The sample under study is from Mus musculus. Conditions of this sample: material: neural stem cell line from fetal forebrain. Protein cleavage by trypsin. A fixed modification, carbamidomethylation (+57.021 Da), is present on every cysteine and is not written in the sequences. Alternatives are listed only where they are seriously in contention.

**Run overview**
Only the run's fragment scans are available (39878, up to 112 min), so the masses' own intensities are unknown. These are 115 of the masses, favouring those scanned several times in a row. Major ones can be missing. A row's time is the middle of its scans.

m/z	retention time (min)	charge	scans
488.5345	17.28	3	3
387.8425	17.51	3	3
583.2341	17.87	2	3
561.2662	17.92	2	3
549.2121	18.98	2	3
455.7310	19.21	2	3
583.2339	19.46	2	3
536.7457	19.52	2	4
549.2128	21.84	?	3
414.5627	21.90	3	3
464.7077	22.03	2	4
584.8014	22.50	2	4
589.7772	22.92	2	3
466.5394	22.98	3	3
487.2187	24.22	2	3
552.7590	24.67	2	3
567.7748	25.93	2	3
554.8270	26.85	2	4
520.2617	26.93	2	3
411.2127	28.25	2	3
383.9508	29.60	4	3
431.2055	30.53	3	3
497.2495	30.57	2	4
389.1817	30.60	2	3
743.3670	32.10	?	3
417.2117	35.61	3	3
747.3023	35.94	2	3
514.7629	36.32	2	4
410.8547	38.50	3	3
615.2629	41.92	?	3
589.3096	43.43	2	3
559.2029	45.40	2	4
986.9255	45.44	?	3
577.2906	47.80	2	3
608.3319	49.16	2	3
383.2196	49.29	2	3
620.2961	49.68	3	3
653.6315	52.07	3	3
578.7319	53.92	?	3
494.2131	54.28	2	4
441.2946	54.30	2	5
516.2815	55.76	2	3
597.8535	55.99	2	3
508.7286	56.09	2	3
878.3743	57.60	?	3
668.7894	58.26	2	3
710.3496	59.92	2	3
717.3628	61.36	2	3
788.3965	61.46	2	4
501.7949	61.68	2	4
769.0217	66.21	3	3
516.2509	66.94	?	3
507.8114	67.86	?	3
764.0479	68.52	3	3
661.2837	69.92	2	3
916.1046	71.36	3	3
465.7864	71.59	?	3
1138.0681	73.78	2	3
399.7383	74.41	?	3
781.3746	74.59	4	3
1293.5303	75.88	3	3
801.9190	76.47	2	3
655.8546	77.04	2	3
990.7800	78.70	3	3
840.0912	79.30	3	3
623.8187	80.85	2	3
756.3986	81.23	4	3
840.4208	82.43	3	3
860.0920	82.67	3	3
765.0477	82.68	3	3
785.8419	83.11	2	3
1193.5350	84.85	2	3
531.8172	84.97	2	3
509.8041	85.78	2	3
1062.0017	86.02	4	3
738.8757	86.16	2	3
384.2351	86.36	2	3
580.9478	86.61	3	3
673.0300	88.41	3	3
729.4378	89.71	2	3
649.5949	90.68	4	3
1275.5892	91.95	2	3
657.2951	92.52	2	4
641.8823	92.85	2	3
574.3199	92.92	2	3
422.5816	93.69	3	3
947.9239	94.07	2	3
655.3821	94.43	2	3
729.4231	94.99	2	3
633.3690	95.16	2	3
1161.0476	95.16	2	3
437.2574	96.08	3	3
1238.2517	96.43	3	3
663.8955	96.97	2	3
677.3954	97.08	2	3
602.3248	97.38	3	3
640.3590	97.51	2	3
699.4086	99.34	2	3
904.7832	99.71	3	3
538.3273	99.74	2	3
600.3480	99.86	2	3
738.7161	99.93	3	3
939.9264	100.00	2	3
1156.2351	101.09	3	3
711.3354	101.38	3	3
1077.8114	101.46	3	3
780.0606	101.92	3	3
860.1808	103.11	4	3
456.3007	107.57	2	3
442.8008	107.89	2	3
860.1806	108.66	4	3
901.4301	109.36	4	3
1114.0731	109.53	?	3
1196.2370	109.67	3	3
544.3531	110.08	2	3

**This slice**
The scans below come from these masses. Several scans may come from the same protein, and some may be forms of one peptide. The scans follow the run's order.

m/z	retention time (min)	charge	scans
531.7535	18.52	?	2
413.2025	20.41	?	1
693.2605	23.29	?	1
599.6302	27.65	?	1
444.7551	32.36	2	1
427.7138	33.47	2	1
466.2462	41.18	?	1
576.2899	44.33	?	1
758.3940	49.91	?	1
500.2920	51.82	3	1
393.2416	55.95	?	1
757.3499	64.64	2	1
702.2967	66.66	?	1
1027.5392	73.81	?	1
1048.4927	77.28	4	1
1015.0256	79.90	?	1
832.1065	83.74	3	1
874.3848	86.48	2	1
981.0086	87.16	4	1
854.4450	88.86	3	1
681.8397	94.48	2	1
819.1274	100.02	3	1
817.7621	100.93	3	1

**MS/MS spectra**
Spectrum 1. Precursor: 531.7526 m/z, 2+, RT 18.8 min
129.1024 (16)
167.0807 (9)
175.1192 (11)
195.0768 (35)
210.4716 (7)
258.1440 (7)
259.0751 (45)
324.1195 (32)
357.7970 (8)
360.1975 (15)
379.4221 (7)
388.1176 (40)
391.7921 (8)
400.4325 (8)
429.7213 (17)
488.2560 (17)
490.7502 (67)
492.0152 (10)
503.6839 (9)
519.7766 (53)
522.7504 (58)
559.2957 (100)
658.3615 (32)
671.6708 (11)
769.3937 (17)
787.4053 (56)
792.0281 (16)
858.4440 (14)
First choice: QM[+15.9949]EVAQANR
Confidence: secure, 99%
From: Dynactin subunit 1 (Dctn1, O08788)
Fragment assignments: 175.1192 is y1; 259.0751 is b2-NH3; 360.1975 is y3; 388.1176 is b3-NH3; 488.2560 is y4; 522.7504 is precursor-H2O(2+); 559.2957 is y5; 658.3615 is y6; 769.3937 is y7-H2O; 787.4053 is y7

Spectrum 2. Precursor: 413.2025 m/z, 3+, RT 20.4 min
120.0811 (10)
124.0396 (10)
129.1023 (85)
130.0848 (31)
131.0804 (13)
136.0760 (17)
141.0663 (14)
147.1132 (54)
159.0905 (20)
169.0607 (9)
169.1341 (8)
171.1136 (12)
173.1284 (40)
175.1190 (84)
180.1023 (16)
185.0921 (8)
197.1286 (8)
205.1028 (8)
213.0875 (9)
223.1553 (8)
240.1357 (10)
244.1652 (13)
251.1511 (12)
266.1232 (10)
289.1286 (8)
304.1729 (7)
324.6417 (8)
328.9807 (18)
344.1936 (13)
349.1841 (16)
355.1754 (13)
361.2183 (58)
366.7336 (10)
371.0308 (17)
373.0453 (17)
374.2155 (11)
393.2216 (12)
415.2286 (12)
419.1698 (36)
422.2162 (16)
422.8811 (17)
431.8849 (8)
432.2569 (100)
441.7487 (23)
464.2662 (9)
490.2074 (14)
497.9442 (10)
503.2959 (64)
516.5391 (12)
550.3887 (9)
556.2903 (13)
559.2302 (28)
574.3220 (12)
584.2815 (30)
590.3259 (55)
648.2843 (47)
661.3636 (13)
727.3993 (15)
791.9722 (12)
First choice: RM[+15.9949]DASASAASVR
Confidence: secure, 99%
From: Aflatoxin B1 aldehyde reductase member 2 (Akr7a2, Q8CG76)
Fragment assignments: 175.1190 is y1; 324.6417 is b6(2+); 344.1936 is y3-NH3; 355.1754 is b3-CH4SO; 361.2183 is y3; 415.2286 is y4-NH3; 419.1698 is b3; 432.2569 is y4; 490.2074 is b4; 503.2959 is y5; 559.2302 is b5-H2O; 584.2815 is b6-CH4SO; 590.3259 is y6; 648.2843 is b6; 661.3636 is y7

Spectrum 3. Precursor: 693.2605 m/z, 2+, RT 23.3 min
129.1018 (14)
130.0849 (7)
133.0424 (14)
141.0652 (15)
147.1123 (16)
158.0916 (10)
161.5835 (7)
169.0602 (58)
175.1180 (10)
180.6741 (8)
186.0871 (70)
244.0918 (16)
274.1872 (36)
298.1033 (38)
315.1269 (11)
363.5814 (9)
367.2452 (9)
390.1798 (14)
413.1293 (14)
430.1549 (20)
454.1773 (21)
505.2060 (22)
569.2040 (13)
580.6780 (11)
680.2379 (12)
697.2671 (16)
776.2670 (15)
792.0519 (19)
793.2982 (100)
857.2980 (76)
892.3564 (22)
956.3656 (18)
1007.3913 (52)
First choice: ANEDVCQDCM[+15.9949]K
Confidence: secure, 99%
From: Prosaposin (Psap, Q61207)
Fragment assignments: 129.1018 is y1-H2O; 130.0849 is y1-NH3; 133.0424 is immonium C(cam); 147.1123 is y1; 158.0916 is a2; 169.0602 is b2-NH3; 186.0871 is b2; 244.0918 is internal-NE; 298.1033 is b3-NH3; 315.1269 is b3; 390.1798 is y3-CH4SO; 413.1293 is b4-NH3; 430.1549 is b4; 454.1773 is y3; 505.2060 is y4-CH4SO; 569.2040 is y4; 680.2379 is y5-NH3; 697.2671 is y5; 793.2982 is y6-CH4SO; 857.2980 is y6; 892.3564 is y7-CH4SO; 956.3656 is y7; 1007.3913 is y8-CH4SO

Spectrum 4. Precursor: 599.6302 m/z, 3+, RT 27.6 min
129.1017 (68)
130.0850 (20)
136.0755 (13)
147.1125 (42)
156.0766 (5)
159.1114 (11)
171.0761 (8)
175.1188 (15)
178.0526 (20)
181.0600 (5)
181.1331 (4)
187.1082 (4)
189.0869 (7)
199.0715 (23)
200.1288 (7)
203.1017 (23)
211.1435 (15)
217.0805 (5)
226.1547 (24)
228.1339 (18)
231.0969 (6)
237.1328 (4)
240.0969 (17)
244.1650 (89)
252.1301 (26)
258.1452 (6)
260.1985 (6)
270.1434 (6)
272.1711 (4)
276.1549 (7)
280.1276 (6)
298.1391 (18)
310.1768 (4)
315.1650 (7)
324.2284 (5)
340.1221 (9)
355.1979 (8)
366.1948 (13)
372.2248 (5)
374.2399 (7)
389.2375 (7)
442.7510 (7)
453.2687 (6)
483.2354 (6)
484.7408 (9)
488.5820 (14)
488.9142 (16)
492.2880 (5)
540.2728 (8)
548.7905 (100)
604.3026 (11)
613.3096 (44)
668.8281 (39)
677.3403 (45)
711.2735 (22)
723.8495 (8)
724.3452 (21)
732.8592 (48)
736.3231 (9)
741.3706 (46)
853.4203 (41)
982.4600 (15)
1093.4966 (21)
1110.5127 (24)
First choice: ESVQQEPDREQVQPK
Confidence: secure, 99%
From: Ubiquitin-conjugating enzyme E2 E2 (Ube2e2, Q91W82)
Fragment assignments: 129.1017 is y1-H2O; 130.0850 is y1-NH3; 147.1125 is y1; 159.1114 is internal-SV-CO; 187.1082 is internal-SV; 189.0869 is a2; 199.0715 is b2-H2O; 217.0805 is b2; 226.1547 is y2-H2O; 228.1339 is internal-VQ; 244.1650 is y2; 298.1391 is b3-H2O; 315.1650 is internal-SVQ; 355.1979 is y3-NH3; 372.2248 is y3; 442.7510 is y7(2+); 540.2728 is y9-NH3(2+); 548.7905 is y9(2+); 604.3026 is y10-H2O(2+); 613.3096 is y10(2+); 668.8281 is y11-NH3(2+); 677.3403 is y11(2+); 732.8592 is y12-NH3(2+); 741.3706 is y12(2+)

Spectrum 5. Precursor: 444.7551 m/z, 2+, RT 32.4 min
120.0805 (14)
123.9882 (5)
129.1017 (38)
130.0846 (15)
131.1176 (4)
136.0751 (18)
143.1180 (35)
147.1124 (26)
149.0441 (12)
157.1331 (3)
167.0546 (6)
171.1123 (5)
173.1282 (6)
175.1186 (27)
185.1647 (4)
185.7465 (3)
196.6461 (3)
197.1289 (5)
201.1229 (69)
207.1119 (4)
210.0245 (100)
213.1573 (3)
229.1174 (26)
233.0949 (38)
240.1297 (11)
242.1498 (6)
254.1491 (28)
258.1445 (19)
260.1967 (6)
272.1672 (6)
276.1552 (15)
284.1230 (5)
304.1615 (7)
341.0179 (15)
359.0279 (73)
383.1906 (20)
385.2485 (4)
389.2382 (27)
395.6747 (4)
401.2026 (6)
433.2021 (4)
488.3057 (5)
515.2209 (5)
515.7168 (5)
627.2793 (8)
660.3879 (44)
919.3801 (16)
First choice: VEATVIEK
Confidence: secure, 99%
From: Large ribosomal subunit protein bL21m (Mrpl21, Q9D1N9)
Fragment assignments: 129.1017 is y1-H2O; 130.0846 is y1-NH3; 147.1124 is y1; 201.1229 is a2; 229.1174 is b2; 258.1445 is y2-H2O; 276.1552 is y2; 383.1906 is b4-H2O; 389.2382 is y3; 401.2026 is b4; 488.3057 is y4; 660.3879 is y6

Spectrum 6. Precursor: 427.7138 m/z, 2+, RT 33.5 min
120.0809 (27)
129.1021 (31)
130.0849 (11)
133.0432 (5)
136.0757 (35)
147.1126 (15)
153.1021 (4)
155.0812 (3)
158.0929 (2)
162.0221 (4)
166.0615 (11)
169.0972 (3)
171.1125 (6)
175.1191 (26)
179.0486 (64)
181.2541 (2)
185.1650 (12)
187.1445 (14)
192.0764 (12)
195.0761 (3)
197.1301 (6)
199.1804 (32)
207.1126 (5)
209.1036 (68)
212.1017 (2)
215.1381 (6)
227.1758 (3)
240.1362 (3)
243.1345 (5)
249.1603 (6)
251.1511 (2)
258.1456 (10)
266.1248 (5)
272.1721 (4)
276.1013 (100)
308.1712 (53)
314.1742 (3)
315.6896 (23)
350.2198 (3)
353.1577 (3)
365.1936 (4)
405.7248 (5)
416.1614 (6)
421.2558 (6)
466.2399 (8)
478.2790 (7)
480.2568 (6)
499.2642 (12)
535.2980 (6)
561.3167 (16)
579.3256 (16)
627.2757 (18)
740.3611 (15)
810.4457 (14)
First choice: AHVIGTPC
Confidence: secure, 99%
From: Oligodendrocyte-myelin glycoprotein (Omg, Q63912)
Fragment assignments: 133.0432 is immonium C(cam); 171.1125 is internal-IG; 179.0486 is y1; 209.1036 is b2; 276.1013 is y2; 308.1712 is b3; 350.2198 is internal-HVI; 416.1614 is y4-H2O; 421.2558 is b4; 478.2790 is b5; 561.3167 is b6-H2O; 579.3256 is b6

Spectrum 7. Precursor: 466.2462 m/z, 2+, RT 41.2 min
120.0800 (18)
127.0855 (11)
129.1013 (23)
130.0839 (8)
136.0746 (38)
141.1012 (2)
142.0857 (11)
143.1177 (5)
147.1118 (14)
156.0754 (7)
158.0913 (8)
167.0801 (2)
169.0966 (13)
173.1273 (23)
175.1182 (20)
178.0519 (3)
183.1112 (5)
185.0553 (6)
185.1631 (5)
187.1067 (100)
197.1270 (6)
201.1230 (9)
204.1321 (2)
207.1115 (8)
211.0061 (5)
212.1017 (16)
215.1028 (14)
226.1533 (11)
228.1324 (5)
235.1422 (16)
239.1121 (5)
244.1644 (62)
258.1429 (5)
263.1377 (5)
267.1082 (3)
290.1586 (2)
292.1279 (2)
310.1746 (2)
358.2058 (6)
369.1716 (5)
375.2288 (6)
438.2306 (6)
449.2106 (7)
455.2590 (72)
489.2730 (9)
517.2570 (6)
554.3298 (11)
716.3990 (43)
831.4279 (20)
First choice: DVYVPNPK
Confidence: secure, 99%
From: Large ribosomal subunit protein bL27m (Mrpl27, Q99N92)
Fragment assignments: 129.1013 is y1-H2O; 130.0839 is y1-NH3; 136.0746 is immonium Y; 147.1118 is y1; 187.1067 is a2; 197.1270 is internal-VP; 212.1017 is internal-PN; 215.1028 is b2; 226.1533 is y2-H2O; 228.1324 is y4(2+); 235.1422 is internal-VY-CO; 244.1644 is y2; 263.1377 is internal-VY; 358.2058 is y3; 438.2306 is y4-NH3; 455.2590 is y4; 554.3298 is y5

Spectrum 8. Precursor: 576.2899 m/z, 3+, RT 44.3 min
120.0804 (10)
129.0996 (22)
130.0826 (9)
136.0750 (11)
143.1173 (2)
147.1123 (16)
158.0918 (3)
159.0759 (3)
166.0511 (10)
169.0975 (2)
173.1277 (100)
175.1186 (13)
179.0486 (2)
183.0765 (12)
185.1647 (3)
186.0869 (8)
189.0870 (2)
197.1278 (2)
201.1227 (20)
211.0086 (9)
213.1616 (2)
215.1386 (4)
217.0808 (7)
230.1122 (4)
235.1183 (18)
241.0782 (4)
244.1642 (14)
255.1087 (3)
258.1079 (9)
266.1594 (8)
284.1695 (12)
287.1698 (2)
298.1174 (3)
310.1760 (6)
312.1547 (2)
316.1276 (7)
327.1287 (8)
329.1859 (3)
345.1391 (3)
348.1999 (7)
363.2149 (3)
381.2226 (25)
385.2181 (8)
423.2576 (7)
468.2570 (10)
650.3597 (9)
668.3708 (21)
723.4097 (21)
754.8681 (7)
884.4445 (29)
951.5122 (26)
First choice: SIQESLGQSESLSPHK
Confidence: secure, 99%
From: Small ribosomal subunit protein mS37 (Chchd1, Q9CQA6)
Fragment assignments: 147.1123 is y1; 158.0918 is internal-GQ-CO; 173.1277 is a2; 186.0869 is internal-GQ; 189.0870 is internal-ES-CO; 201.1227 is b2; 217.0808 is internal-ES; 230.1122 is internal-QE-CO; 235.1183 is internal-PH; 258.1079 is internal-QE; 266.1594 is y2-H2O; 284.1695 is y2; 312.1547 is b3-NH3; 327.1287 is internal-QES-H2O; 345.1391 is internal-QES; 363.2149 is y3-H2O; 381.2226 is y3; 468.2570 is y4; 650.3597 is y6-H2O; 668.3708 is y6; 754.8681 is y14-H2O(2+); 884.4445 is y8

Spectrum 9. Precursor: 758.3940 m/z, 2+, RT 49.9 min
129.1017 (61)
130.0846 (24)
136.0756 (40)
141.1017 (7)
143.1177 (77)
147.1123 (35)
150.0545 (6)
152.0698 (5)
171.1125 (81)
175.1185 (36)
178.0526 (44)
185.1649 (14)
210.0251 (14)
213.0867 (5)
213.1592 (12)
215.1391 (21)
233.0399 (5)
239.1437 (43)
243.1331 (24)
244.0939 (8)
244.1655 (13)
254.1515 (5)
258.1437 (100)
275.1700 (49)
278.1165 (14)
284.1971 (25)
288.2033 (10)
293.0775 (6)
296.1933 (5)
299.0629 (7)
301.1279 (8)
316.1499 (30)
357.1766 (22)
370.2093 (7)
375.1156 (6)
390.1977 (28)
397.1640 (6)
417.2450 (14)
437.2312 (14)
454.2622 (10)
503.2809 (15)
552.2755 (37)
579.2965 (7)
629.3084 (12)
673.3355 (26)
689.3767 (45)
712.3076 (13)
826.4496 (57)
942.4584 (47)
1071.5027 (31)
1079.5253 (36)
First choice: AVLENYHSVLDQK
Confidence: secure, 99%
From: Beta-glucuronidase (Gusb, P12265)
Fragment assignments: 129.1017 is y1-H2O; 130.0846 is y1-NH3; 136.0756 is immonium Y; 143.1177 is a2; 147.1123 is y1; 171.1125 is b2; 185.1649 is internal-VL-CO; 213.1592 is internal-VL; 215.1391 is internal-LE-CO; 243.1331 is internal-LE; 244.0939 is internal-EN; 258.1437 is y2-NH3; 275.1700 is y2; 284.1971 is b3; 301.1279 is internal-YH; 357.1766 is internal-LEN; 390.1977 is y3; 503.2809 is y4; 552.2755 is y9(2+); 673.3355 is y11(2+); 689.3767 is y6

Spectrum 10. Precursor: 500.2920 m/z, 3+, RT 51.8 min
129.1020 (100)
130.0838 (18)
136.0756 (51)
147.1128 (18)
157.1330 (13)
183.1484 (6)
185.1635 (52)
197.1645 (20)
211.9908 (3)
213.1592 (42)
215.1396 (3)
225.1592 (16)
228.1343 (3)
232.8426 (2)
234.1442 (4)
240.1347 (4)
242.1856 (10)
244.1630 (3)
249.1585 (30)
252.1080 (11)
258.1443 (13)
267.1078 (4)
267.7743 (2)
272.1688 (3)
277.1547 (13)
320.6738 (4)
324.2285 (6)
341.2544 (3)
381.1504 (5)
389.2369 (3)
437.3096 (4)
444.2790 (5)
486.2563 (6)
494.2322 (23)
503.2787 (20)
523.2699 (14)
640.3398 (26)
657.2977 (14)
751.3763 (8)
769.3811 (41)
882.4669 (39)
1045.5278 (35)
First choice: KLVLYLEHNLEK
Confidence: secure, 99%
From: Prosaposin (Psap, Q61207)
Fragment assignments: 129.1020 is y1-H2O; 130.0838 is y1-NH3; 136.0756 is immonium Y; 147.1128 is y1; 185.1635 is internal-LV-CO; 213.1592 is internal-LV; 225.1592 is b2-NH3; 228.1343 is internal-NL; 242.1856 is b2; 249.1585 is internal-LY-CO; 252.1080 is internal-HN; 258.1443 is y2-H2O; 267.1078 is internal-EH; 277.1547 is internal-LY; 320.6738 is y5(2+); 324.2285 is b3-NH3; 341.2544 is b3; 381.1504 is internal-EHN; 389.2369 is y3; 437.3096 is b4-NH3; 486.2563 is y4-NH3; 494.2322 is internal-LEHN; 503.2787 is y4; 523.2699 is y8(2+); 640.3398 is y5; 751.3763 is y6-H2O; 769.3811 is y6; 882.4669 is y7; 1045.5278 is y8

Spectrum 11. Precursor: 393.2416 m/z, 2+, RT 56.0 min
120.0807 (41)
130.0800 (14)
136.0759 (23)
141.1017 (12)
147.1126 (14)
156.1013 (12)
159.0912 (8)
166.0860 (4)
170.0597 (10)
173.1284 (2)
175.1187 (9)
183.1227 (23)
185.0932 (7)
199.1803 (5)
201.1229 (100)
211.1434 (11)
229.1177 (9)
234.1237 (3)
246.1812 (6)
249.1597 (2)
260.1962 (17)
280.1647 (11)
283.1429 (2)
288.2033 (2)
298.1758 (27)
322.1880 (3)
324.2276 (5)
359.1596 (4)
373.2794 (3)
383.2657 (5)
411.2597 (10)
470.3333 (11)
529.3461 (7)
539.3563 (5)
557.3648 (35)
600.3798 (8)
First choice: DISPLLK
Confidence: probable, 90%
From: Adenine phosphoribosyltransferase (Aprt, P08030) (or a close relative)
Fragment assignments: 147.1126 is y1; 185.0932 is internal-SP; 201.1229 is a2; 211.1434 is internal-PL; 229.1177 is b2; 260.1962 is y2; 280.1647 is internal-ISP-H2O; 298.1758 is internal-ISP; 324.2276 is internal-PLL; 373.2794 is y3; 411.2597 is internal-ISPL; 470.3333 is y4; 539.3563 is y5-H2O; 557.3648 is y5

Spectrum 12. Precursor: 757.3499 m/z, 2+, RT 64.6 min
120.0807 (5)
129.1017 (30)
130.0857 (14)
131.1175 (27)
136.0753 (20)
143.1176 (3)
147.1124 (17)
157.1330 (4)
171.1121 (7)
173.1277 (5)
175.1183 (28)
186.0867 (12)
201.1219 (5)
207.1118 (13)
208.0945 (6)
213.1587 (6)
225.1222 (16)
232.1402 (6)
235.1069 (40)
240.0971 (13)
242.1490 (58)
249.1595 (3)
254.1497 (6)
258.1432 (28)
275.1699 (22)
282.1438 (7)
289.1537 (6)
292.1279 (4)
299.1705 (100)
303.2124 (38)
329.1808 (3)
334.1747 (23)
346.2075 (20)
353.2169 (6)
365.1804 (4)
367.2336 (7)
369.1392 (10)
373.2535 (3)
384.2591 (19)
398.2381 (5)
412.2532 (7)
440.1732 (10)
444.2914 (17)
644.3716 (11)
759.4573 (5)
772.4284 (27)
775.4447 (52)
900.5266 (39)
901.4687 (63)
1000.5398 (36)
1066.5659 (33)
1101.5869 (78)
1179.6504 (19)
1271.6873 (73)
First choice: no peptide assigned

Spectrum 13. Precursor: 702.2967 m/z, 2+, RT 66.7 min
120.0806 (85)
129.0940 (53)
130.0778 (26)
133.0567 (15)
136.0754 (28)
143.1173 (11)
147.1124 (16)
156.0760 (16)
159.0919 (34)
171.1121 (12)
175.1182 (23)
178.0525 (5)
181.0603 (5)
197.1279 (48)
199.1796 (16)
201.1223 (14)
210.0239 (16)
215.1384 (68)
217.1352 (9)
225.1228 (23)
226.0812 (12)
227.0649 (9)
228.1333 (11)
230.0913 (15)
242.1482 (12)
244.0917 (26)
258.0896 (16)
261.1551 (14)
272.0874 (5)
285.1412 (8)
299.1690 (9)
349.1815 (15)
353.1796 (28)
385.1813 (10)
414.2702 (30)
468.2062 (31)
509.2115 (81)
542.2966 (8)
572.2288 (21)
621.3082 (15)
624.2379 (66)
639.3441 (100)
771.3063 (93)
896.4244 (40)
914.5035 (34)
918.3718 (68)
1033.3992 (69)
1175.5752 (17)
First choice: EIQDFFDCSSR
Confidence: secure, 99%
From: Small ribosomal subunit protein mS37 (Chchd1, Q9CQA6)
Fragment assignments: 120.0806 is immonium F; 175.1182 is y1; 215.1384 is a2; 225.1228 is b2-H2O; 242.1482 is internal-IQ; 244.0917 is internal-QD; 349.1815 is y3; 353.1796 is b3-H2O; 468.2062 is b4-H2O; 509.2115 is y4; 572.2288 is y9-H2O(2+); 624.2379 is y5; 771.3063 is y6; 918.3718 is y7; 1033.3992 is y8

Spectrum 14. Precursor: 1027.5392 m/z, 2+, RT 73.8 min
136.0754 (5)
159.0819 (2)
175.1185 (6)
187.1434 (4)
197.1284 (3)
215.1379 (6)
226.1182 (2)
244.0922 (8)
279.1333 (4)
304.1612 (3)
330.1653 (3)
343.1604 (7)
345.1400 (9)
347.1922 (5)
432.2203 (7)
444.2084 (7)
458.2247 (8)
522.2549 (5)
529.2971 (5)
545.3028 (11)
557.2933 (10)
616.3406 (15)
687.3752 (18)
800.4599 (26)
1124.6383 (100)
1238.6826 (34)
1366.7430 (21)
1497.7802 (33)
First choice: LTDQVMQNPQVLAALQER
Confidence: secure, 99%
From: Nucleosome assembly protein 1-like 4 (Nap1l4, Q78ZA7)
Fragment assignments: 175.1185 is y1; 187.1434 is a2; 197.1284 is b2-H2O; 215.1379 is b2; 226.1182 is internal-PQ; 244.0922 is internal-DQ; 304.1612 is y2; 330.1653 is b3; 343.1604 is internal-DQV; 345.1400 is internal-TDQ; 432.2203 is y3; 444.2084 is internal-TDQV; 458.2247 is b4; 529.2971 is a5; 545.3028 is y4; 557.2933 is b5; 616.3406 is y5; 687.3752 is y6; 800.4599 is y7; 1124.6383 is y10; 1238.6826 is y11; 1366.7430 is y12; 1497.7802 is y13

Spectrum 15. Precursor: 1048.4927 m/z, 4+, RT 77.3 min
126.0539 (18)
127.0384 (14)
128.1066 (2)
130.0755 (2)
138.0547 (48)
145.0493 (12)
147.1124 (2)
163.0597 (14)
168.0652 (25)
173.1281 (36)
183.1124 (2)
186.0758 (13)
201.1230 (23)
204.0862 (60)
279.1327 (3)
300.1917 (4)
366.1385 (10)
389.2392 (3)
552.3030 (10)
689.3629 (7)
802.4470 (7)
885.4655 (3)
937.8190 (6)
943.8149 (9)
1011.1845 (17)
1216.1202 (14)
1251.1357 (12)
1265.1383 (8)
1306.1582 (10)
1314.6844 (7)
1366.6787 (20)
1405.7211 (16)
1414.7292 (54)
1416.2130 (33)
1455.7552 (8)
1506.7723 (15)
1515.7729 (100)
First choice: TVVTEAGNLLKDNATQEEILHYLEK plus an N-glycan near 1362 Da; its composition is open
Confidence: probable, 90%
From: Prosaposin (Psap, Q61207)
Fragment assignments: 138.0547 is HexNAc fragment oxonium; 147.1124 is y1; 168.0652 is HexNAc-2H2O oxonium; 173.1281 is a2; 183.1124 is b2-H2O; 186.0758 is HexNAc-H2O oxonium; 201.1230 is b2; 204.0862 is HexNAc oxonium; 300.1917 is b3; 366.1385 is HexHexNAc oxonium; 389.2392 is y3; 552.3030 is y4; 689.3629 is y5; 802.4470 is y6; 885.4655 is b9; 1011.1845 is Y1(3+); 1265.1383 is y22(2+); 1306.1582 is y23-NH3(2+); 1314.6844 is y23(2+); 1414.7292 is Y0(2+); 1455.7552 is y12-H2O

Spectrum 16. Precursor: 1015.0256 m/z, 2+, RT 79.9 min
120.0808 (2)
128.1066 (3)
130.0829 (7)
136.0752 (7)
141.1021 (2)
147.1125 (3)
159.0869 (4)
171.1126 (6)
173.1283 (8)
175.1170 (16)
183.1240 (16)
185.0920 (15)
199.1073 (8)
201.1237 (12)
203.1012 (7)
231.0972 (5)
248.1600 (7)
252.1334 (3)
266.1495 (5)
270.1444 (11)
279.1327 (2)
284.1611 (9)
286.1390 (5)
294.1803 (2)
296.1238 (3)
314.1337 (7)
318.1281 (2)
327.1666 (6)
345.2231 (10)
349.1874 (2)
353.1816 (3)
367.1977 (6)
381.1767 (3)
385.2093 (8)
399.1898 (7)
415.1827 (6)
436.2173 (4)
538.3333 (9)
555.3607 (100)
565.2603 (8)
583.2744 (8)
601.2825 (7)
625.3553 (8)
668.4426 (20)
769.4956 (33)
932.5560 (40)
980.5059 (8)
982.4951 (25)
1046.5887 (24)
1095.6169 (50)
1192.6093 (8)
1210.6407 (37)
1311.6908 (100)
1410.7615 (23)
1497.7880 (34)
First choice: VTTTESVTDYYTLPIGIR
Confidence: secure, 99%
From: Beta-glucuronidase (Gusb, P12265)
Fragment assignments: 136.0752 is immonium Y; 171.1126 is internal-IG; 173.1283 is a2; 175.1170 is y1; 185.0920 is internal-TT-H2O; 201.1237 is b2; 203.1012 is internal-TT; 231.0972 is internal-TE; 284.1611 is b3-H2O; 318.1281 is internal-TES; 345.2231 is y3; 385.2093 is b4-H2O; 538.3333 is y5-NH3; 555.3607 is y5; 601.2825 is b6-H2O; 668.4426 is y6; 769.4956 is y7; 932.5560 is y8; 1095.6169 is y9; 1210.6407 is y10; 1311.6908 is y11; 1410.7615 is y12; 1497.7880 is y13
Another precursor seems to contribute: TPAPSPQTSLPNPITYLTK/2 at m/z 1013.55, with 147.1125 is y1; 199.1073 is b2; 248.1600 is y2; 270.1444 is b3; 367.1977 is b4; 625.3553 is y5; 980.5059 is b10; 1046.5887 is y9

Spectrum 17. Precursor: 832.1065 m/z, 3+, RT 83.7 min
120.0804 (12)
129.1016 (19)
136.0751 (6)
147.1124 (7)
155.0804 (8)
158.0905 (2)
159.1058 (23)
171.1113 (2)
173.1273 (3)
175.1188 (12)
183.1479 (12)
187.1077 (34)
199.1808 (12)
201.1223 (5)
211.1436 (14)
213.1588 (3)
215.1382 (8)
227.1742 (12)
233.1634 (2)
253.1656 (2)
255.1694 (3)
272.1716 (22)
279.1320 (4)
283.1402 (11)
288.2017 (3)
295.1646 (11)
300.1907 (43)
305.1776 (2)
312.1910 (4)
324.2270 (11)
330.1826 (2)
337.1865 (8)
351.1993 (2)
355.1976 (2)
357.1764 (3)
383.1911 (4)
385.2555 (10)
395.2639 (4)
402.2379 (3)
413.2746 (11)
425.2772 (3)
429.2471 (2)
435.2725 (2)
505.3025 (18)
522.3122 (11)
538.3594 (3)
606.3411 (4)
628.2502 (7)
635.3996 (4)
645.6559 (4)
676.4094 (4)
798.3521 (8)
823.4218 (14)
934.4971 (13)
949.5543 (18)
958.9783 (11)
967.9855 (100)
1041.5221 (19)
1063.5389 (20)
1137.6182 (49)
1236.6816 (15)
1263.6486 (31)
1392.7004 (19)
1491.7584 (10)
First choice: SVLLFPGQGCQAVGMGSGLLHLPR
Confidence: secure, 99%
From: Malonyl-CoA-acyl carrier protein transacylase, mitochondrial (Mcat, Q8R3F5)
Fragment assignments: 120.0804 is immonium F; 155.0804 is internal-PG; 158.0905 is y1-NH3; 171.1113 is internal-AV; 175.1188 is y1; 183.1479 is internal-LP-CO; 187.1077 is b2; 199.1808 is internal-LL-CO; 211.1436 is internal-LP; 213.1588 is internal-VL; 227.1742 is internal-LL; 272.1716 is y2; 283.1402 is internal-PGQ; 300.1907 is b3; 385.2555 is y3; 395.2639 is b4-H2O; 413.2746 is b4; 522.3122 is y4; 628.2502 is internal-PGQGCQ; 635.3996 is y5; 949.5543 is y9; 958.9783 is y19-H2O(2+); 967.9855 is y19(2+); 1041.5221 is y20(2+); 1137.6182 is y11; 1236.6816 is y12

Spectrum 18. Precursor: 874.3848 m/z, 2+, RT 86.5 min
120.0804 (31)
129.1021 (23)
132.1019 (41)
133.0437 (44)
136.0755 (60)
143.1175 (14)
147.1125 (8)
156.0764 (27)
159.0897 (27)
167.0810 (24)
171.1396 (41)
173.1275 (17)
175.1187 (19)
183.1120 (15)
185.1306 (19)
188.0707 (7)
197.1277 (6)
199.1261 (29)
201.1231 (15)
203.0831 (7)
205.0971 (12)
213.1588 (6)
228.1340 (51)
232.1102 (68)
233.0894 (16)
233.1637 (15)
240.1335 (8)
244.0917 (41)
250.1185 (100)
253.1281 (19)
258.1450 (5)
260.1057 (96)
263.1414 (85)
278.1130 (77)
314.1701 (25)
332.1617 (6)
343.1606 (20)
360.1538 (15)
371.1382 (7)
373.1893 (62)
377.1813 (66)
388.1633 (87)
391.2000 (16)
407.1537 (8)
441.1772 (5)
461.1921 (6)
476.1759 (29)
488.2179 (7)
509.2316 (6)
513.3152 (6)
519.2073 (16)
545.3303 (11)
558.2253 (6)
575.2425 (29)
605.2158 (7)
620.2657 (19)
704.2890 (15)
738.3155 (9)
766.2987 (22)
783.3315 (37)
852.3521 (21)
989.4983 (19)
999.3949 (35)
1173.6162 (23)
First choice: NYVDQYSEVCVQML
Confidence: secure, 99%
From: Prosaposin (Psap, Q61207)
Fragment assignments: 132.1019 is y1; 133.0437 is immonium C(cam); 136.0755 is immonium Y; 228.1340 is internal-VQ; 244.0917 is internal-DQ; 250.1185 is a2; 260.1057 is b2-H2O; 263.1414 is y2; 278.1130 is b2; 343.1606 is internal-VDQ; 360.1538 is b3-NH3; 373.1893 is y3-H2O; 377.1813 is b3; 388.1633 is internal-CVQ; 391.2000 is y3; 407.1537 is internal-DQY; 488.2179 is internal-EVCV; 519.2073 is internal-CVQM; 620.2657 is b5; 766.2987 is b6-NH3; 783.3315 is b6; 852.3521 is b7-H2O; 999.3949 is b8

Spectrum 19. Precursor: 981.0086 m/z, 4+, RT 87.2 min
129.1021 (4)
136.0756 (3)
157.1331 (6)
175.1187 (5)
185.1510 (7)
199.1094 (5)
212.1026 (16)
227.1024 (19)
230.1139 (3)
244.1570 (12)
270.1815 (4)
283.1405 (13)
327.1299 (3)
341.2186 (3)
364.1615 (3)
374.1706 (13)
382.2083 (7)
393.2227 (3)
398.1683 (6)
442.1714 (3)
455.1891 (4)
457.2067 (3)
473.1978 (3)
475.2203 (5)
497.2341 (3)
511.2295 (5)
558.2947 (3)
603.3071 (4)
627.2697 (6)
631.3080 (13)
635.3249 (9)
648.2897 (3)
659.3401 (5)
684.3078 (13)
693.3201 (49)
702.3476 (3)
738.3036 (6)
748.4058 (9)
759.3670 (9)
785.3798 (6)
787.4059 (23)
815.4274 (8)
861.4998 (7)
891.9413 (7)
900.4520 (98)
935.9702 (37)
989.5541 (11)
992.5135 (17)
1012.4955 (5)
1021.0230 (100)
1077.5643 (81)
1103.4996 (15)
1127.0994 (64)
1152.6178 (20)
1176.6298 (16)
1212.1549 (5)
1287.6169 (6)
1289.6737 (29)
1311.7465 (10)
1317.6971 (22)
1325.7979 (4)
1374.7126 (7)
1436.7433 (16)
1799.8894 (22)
First choice: ALPEFTGVQTQDPNAVVIGLAPEHFHYQLLNQAFR
Confidence: secure, 99%
From: Haloacid dehalogenase-like hydrolase domain-containing protein 2 (Hdhd2, Q3UGR5)
Fragment assignments: 136.0756 is immonium Y; 157.1331 is a2; 175.1187 is y1; 199.1094 is internal-PE-CO; 212.1026 is internal-PN; 227.1024 is internal-PE; 230.1139 is internal-QT; 270.1815 is internal-AVV; 283.1405 is internal-PNA; 327.1299 is internal-DPN; 341.2186 is internal-LLN; 364.1615 is internal-PEH; 374.1706 is internal-PEF; 382.2083 is internal-PNAV; 393.2227 is y3; 398.1683 is internal-DPNA; 455.1891 is internal-QDPN; 473.1978 is internal-QTQD; 475.2203 is internal-PEFT; 511.2295 is internal-PEHF; 558.2947 is b5; 631.3080 is internal-PEFTGV; 635.3249 is y5; 648.2897 is internal-PEHFH; 659.3401 is b6; 748.4058 is y6; 787.4059 is y12(2+); 815.4274 is b8; 861.4998 is y7; 891.9413 is y14-NH3(2+); 900.4520 is y14(2+); 935.9702 is y15(2+); 989.5541 is y8; 992.5135 is y16(2+); 1021.0230 is y17(2+); 1077.5643 is y18(2+); 1127.0994 is y19(2+); 1152.6178 is y9; 1176.6298 is y20(2+); 1212.1549 is y21(2+); 1287.6169 is b12; 1289.6737 is y10; 1317.6971 is y23(2+); 1436.7433 is y11; 1799.8894 is y14

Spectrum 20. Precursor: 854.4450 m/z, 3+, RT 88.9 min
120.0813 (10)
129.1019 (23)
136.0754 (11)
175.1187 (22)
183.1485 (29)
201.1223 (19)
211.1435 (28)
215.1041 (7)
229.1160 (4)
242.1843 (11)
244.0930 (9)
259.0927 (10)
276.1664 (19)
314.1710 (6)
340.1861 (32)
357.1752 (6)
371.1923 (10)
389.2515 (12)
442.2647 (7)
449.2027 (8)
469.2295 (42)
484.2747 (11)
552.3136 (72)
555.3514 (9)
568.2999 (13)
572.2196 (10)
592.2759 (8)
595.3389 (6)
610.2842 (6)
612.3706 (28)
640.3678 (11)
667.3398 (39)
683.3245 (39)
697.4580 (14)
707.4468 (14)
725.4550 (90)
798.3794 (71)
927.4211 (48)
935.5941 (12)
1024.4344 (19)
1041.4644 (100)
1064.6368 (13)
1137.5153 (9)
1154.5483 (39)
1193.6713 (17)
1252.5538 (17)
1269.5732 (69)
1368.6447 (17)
First choice: LKAELGIPLEEVDLNEMDYLTR
Confidence: secure, 99%
From: Isopentenyl-diphosphate Delta-isomerase 1 (Idi1, P58044)
Fragment assignments: 136.0754 is immonium Y; 175.1187 is y1; 183.1485 is internal-IP-CO; 201.1223 is internal-EV-CO; 211.1435 is internal-IP; 215.1041 is internal-VD; 229.1160 is internal-EV; 242.1843 is b2; 244.0930 is internal-NE; 259.0927 is internal-EE; 276.1664 is y2; 314.1710 is internal-AEL; 340.1861 is internal-PLE; 357.1752 is internal-LNE; 371.1923 is internal-AELG; 389.2515 is y3; 442.2647 is b4; 469.2295 is internal-PLEE; 552.3136 is y4; 555.3514 is b5; 568.2999 is internal-PLEEV; 595.3389 is b6-NH3; 612.3706 is b6; 667.3398 is y5; 683.3245 is internal-PLEEVD; 697.4580 is a7; 707.4468 is b7-H2O; 725.4550 is b7; 798.3794 is y6; 927.4211 is y7; 935.5941 is b9; 1024.4344 is y8-NH3; 1041.4644 is y8; 1064.6368 is b10; 1137.5153 is y9-NH3; 1154.5483 is y9; 1193.6713 is b11; 1252.5538 is y10-NH3; 1269.5732 is y10; 1368.6447 is y11

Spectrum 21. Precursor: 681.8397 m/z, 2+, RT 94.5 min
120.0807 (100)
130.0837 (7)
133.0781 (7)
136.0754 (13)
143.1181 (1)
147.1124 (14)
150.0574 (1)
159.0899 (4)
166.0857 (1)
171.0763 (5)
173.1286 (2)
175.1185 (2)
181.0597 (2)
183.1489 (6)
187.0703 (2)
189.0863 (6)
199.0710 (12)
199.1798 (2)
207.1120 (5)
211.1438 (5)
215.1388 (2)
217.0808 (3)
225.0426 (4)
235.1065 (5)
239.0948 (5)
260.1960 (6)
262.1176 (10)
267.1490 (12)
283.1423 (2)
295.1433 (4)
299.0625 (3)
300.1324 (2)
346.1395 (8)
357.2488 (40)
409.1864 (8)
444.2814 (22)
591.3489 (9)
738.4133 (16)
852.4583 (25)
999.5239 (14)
First choice: ESFFNFFSPLK
Confidence: secure, 99%
From: Nucleosome assembly protein 1-like 4 (Nap1l4, Q78ZA7)
Fragment assignments: 120.0807 is immonium F; 130.0837 is y1-NH3; 147.1124 is y1; 183.1489 is internal-PL-CO; 189.0863 is a2; 199.0710 is b2-H2O; 207.1120 is internal-SF-CO; 211.1438 is internal-PL; 217.0808 is b2; 235.1065 is internal-SF; 260.1960 is y2; 262.1176 is internal-FN; 267.1490 is internal-FF-CO; 295.1433 is internal-FF; 346.1395 is b3-H2O; 357.2488 is y3; 409.1864 is internal-FFN; 444.2814 is y4; 591.3489 is y5; 738.4133 is y6; 852.4583 is y7; 999.5239 is y8

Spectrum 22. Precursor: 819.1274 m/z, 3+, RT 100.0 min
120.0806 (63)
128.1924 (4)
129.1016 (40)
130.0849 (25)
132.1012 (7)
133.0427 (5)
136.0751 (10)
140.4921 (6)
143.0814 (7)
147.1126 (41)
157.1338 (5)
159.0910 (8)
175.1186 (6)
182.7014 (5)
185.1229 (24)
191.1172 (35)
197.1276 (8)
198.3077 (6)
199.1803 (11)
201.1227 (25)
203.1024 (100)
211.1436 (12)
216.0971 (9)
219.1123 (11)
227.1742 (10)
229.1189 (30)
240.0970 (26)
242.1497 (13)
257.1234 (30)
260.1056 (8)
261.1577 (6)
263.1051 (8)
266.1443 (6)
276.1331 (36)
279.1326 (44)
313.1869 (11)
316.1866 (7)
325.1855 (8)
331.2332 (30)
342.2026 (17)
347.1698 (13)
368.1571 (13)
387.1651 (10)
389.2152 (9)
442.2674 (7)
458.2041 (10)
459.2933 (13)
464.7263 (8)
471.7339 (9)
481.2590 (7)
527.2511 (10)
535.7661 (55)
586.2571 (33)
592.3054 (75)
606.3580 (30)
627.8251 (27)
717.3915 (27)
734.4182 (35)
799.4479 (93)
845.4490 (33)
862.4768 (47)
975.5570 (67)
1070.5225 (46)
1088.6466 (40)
First choice: AALSSQQQQQLALLLQQFQALK
Confidence: probable, 90%
From: GRB10-interacting GYF protein 2 (Gigyf2, Q6Y7W8)
Fragment assignments: 120.0806 is immonium F; 129.1016 is y1-H2O; 130.0849 is y1-NH3; 143.0814 is b2; 147.1126 is y1; 313.1869 is internal-QLA; 325.1855 is b4-H2O; 331.2332 is y3; 347.1698 is internal-FQA; 442.2674 is y4-NH3; 459.2933 is y4; 606.3580 is y5; 717.3915 is y6-NH3; 734.4182 is y6; 845.4490 is y7-NH3; 862.4768 is y7; 975.5570 is y8; 1070.5225 is b10; 1088.6466 is y9

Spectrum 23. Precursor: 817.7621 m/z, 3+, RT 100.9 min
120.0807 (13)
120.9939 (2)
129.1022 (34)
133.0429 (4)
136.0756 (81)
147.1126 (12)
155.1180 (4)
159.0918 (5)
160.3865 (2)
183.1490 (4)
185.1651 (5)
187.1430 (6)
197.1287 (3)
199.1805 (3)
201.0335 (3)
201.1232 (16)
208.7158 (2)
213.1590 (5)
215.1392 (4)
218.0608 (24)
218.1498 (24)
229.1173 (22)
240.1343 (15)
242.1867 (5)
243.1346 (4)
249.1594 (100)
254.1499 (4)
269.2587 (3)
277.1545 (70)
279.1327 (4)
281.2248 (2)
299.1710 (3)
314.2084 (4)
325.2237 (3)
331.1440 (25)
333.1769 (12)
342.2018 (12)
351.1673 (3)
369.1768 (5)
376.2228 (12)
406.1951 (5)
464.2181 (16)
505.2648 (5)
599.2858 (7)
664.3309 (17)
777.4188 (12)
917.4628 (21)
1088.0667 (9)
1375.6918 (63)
First choice: YLVELGCIKPLCDLLTVMDAK
Confidence: secure, 99%
From: Importin subunit alpha-5 (Kpna1, Q60960)
Fragment assignments: 129.1022 is y1-H2O; 133.0429 is immonium C(cam); 136.0756 is immonium Y; 147.1126 is y1; 185.1651 is internal-LV-CO; 187.1430 is internal-LT-CO; 197.1287 is internal-LT-H2O; 201.1232 is y2-NH3; 213.1590 is internal-LV; 215.1392 is internal-LT; 218.0608 is internal-GC; 218.1498 is y2; 229.1173 is internal-VE; 242.1867 is internal-IK; 243.1346 is internal-EL; 249.1594 is a2; 277.1545 is b2; 314.2084 is internal-LTV; 331.1440 is internal-LGC; 333.1769 is y3; 342.2018 is internal-LVE; 376.2228 is b3; 464.2181 is y4; 505.2648 is b4; 599.2858 is internal-PLCDL; 664.3309 is y6; 777.4188 is y7; 917.4628 is y16(2+); 1088.0667 is y19(2+); 1375.6918 is y12

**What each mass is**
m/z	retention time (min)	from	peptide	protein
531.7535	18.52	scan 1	QM[+15.9949]EVAQANR	Dctn1
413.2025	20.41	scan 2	RM[+15.9949]DASASAASVR	Akr7a2
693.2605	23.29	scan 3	ANEDVCQDCM[+15.9949]K	Psap
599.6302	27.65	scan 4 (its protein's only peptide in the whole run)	ESVQQEPDREQVQPK	Ube2e2 (rests on one peptide)
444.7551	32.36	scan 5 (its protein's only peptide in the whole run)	VEATVIEK	Mrpl21 (rests on one peptide)
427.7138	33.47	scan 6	AHVIGTPC	Omg
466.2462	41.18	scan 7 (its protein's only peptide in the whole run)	DVYVPNPK	Mrpl27 (rests on one peptide)
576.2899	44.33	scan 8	SIQESLGQSESLSPHK	Chchd1
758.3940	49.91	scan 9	AVLENYHSVLDQK	Gusb
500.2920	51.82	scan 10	KLVLYLEHNLEK	Psap
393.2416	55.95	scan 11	DISPLLK	Aprt (or a close relative)
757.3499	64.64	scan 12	no label	-
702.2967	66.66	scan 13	EIQDFFDCSSR	Chchd1
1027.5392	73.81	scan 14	LTDQVMQNPQVLAALQER	Nap1l4
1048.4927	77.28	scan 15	TVVTEAGNLLKDNATQEEILHYLEK with an N-glycan of about 1362 Da, composition not settled	Psap
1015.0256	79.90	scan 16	VTTTESVTDYYTLPIGIR	Gusb
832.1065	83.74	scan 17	SVLLFPGQGCQAVGMGSGLLHLPR	Mcat
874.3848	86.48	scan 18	NYVDQYSEVCVQML	Psap
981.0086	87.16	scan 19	ALPEFTGVQTQDPNAVVIGLAPEHFHYQLLNQAFR	Hdhd2
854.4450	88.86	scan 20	LKAELGIPLEEVDLNEMDYLTR	Idi1
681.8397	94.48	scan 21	ESFFNFFSPLK	Nap1l4
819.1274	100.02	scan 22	AALSSQQQQQLALLLQQFQALK	Gigyf2
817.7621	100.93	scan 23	YLVELGCIKPLCDLLTVMDAK	Kpna1

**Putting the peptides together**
- Scans 3, 10, 15 and 18: 4 peptides of Prosaposin (Psap, Q61207). These scans cover residues 68-92, 192-202, 242-255 and 447-458 of its 557 residues.
- Scans 8 and 13: 2 peptides of Small ribosomal subunit protein mS37 (Chchd1, Q9CQA6). These scans cover residues 69-79 and 88-103 of its 118 residues.
- Scans 9 and 16: 2 peptides of Beta-glucuronidase (Gusb, P12265). These scans cover residues 306-323 and 560-572 of its 648 residues.
- Scans 14 and 21: 2 peptides of Nucleosome assembly protein 1-like 4 (Nap1l4, Q78ZA7). These scans cover residues 27-44 and 287-297 of its 375 residues.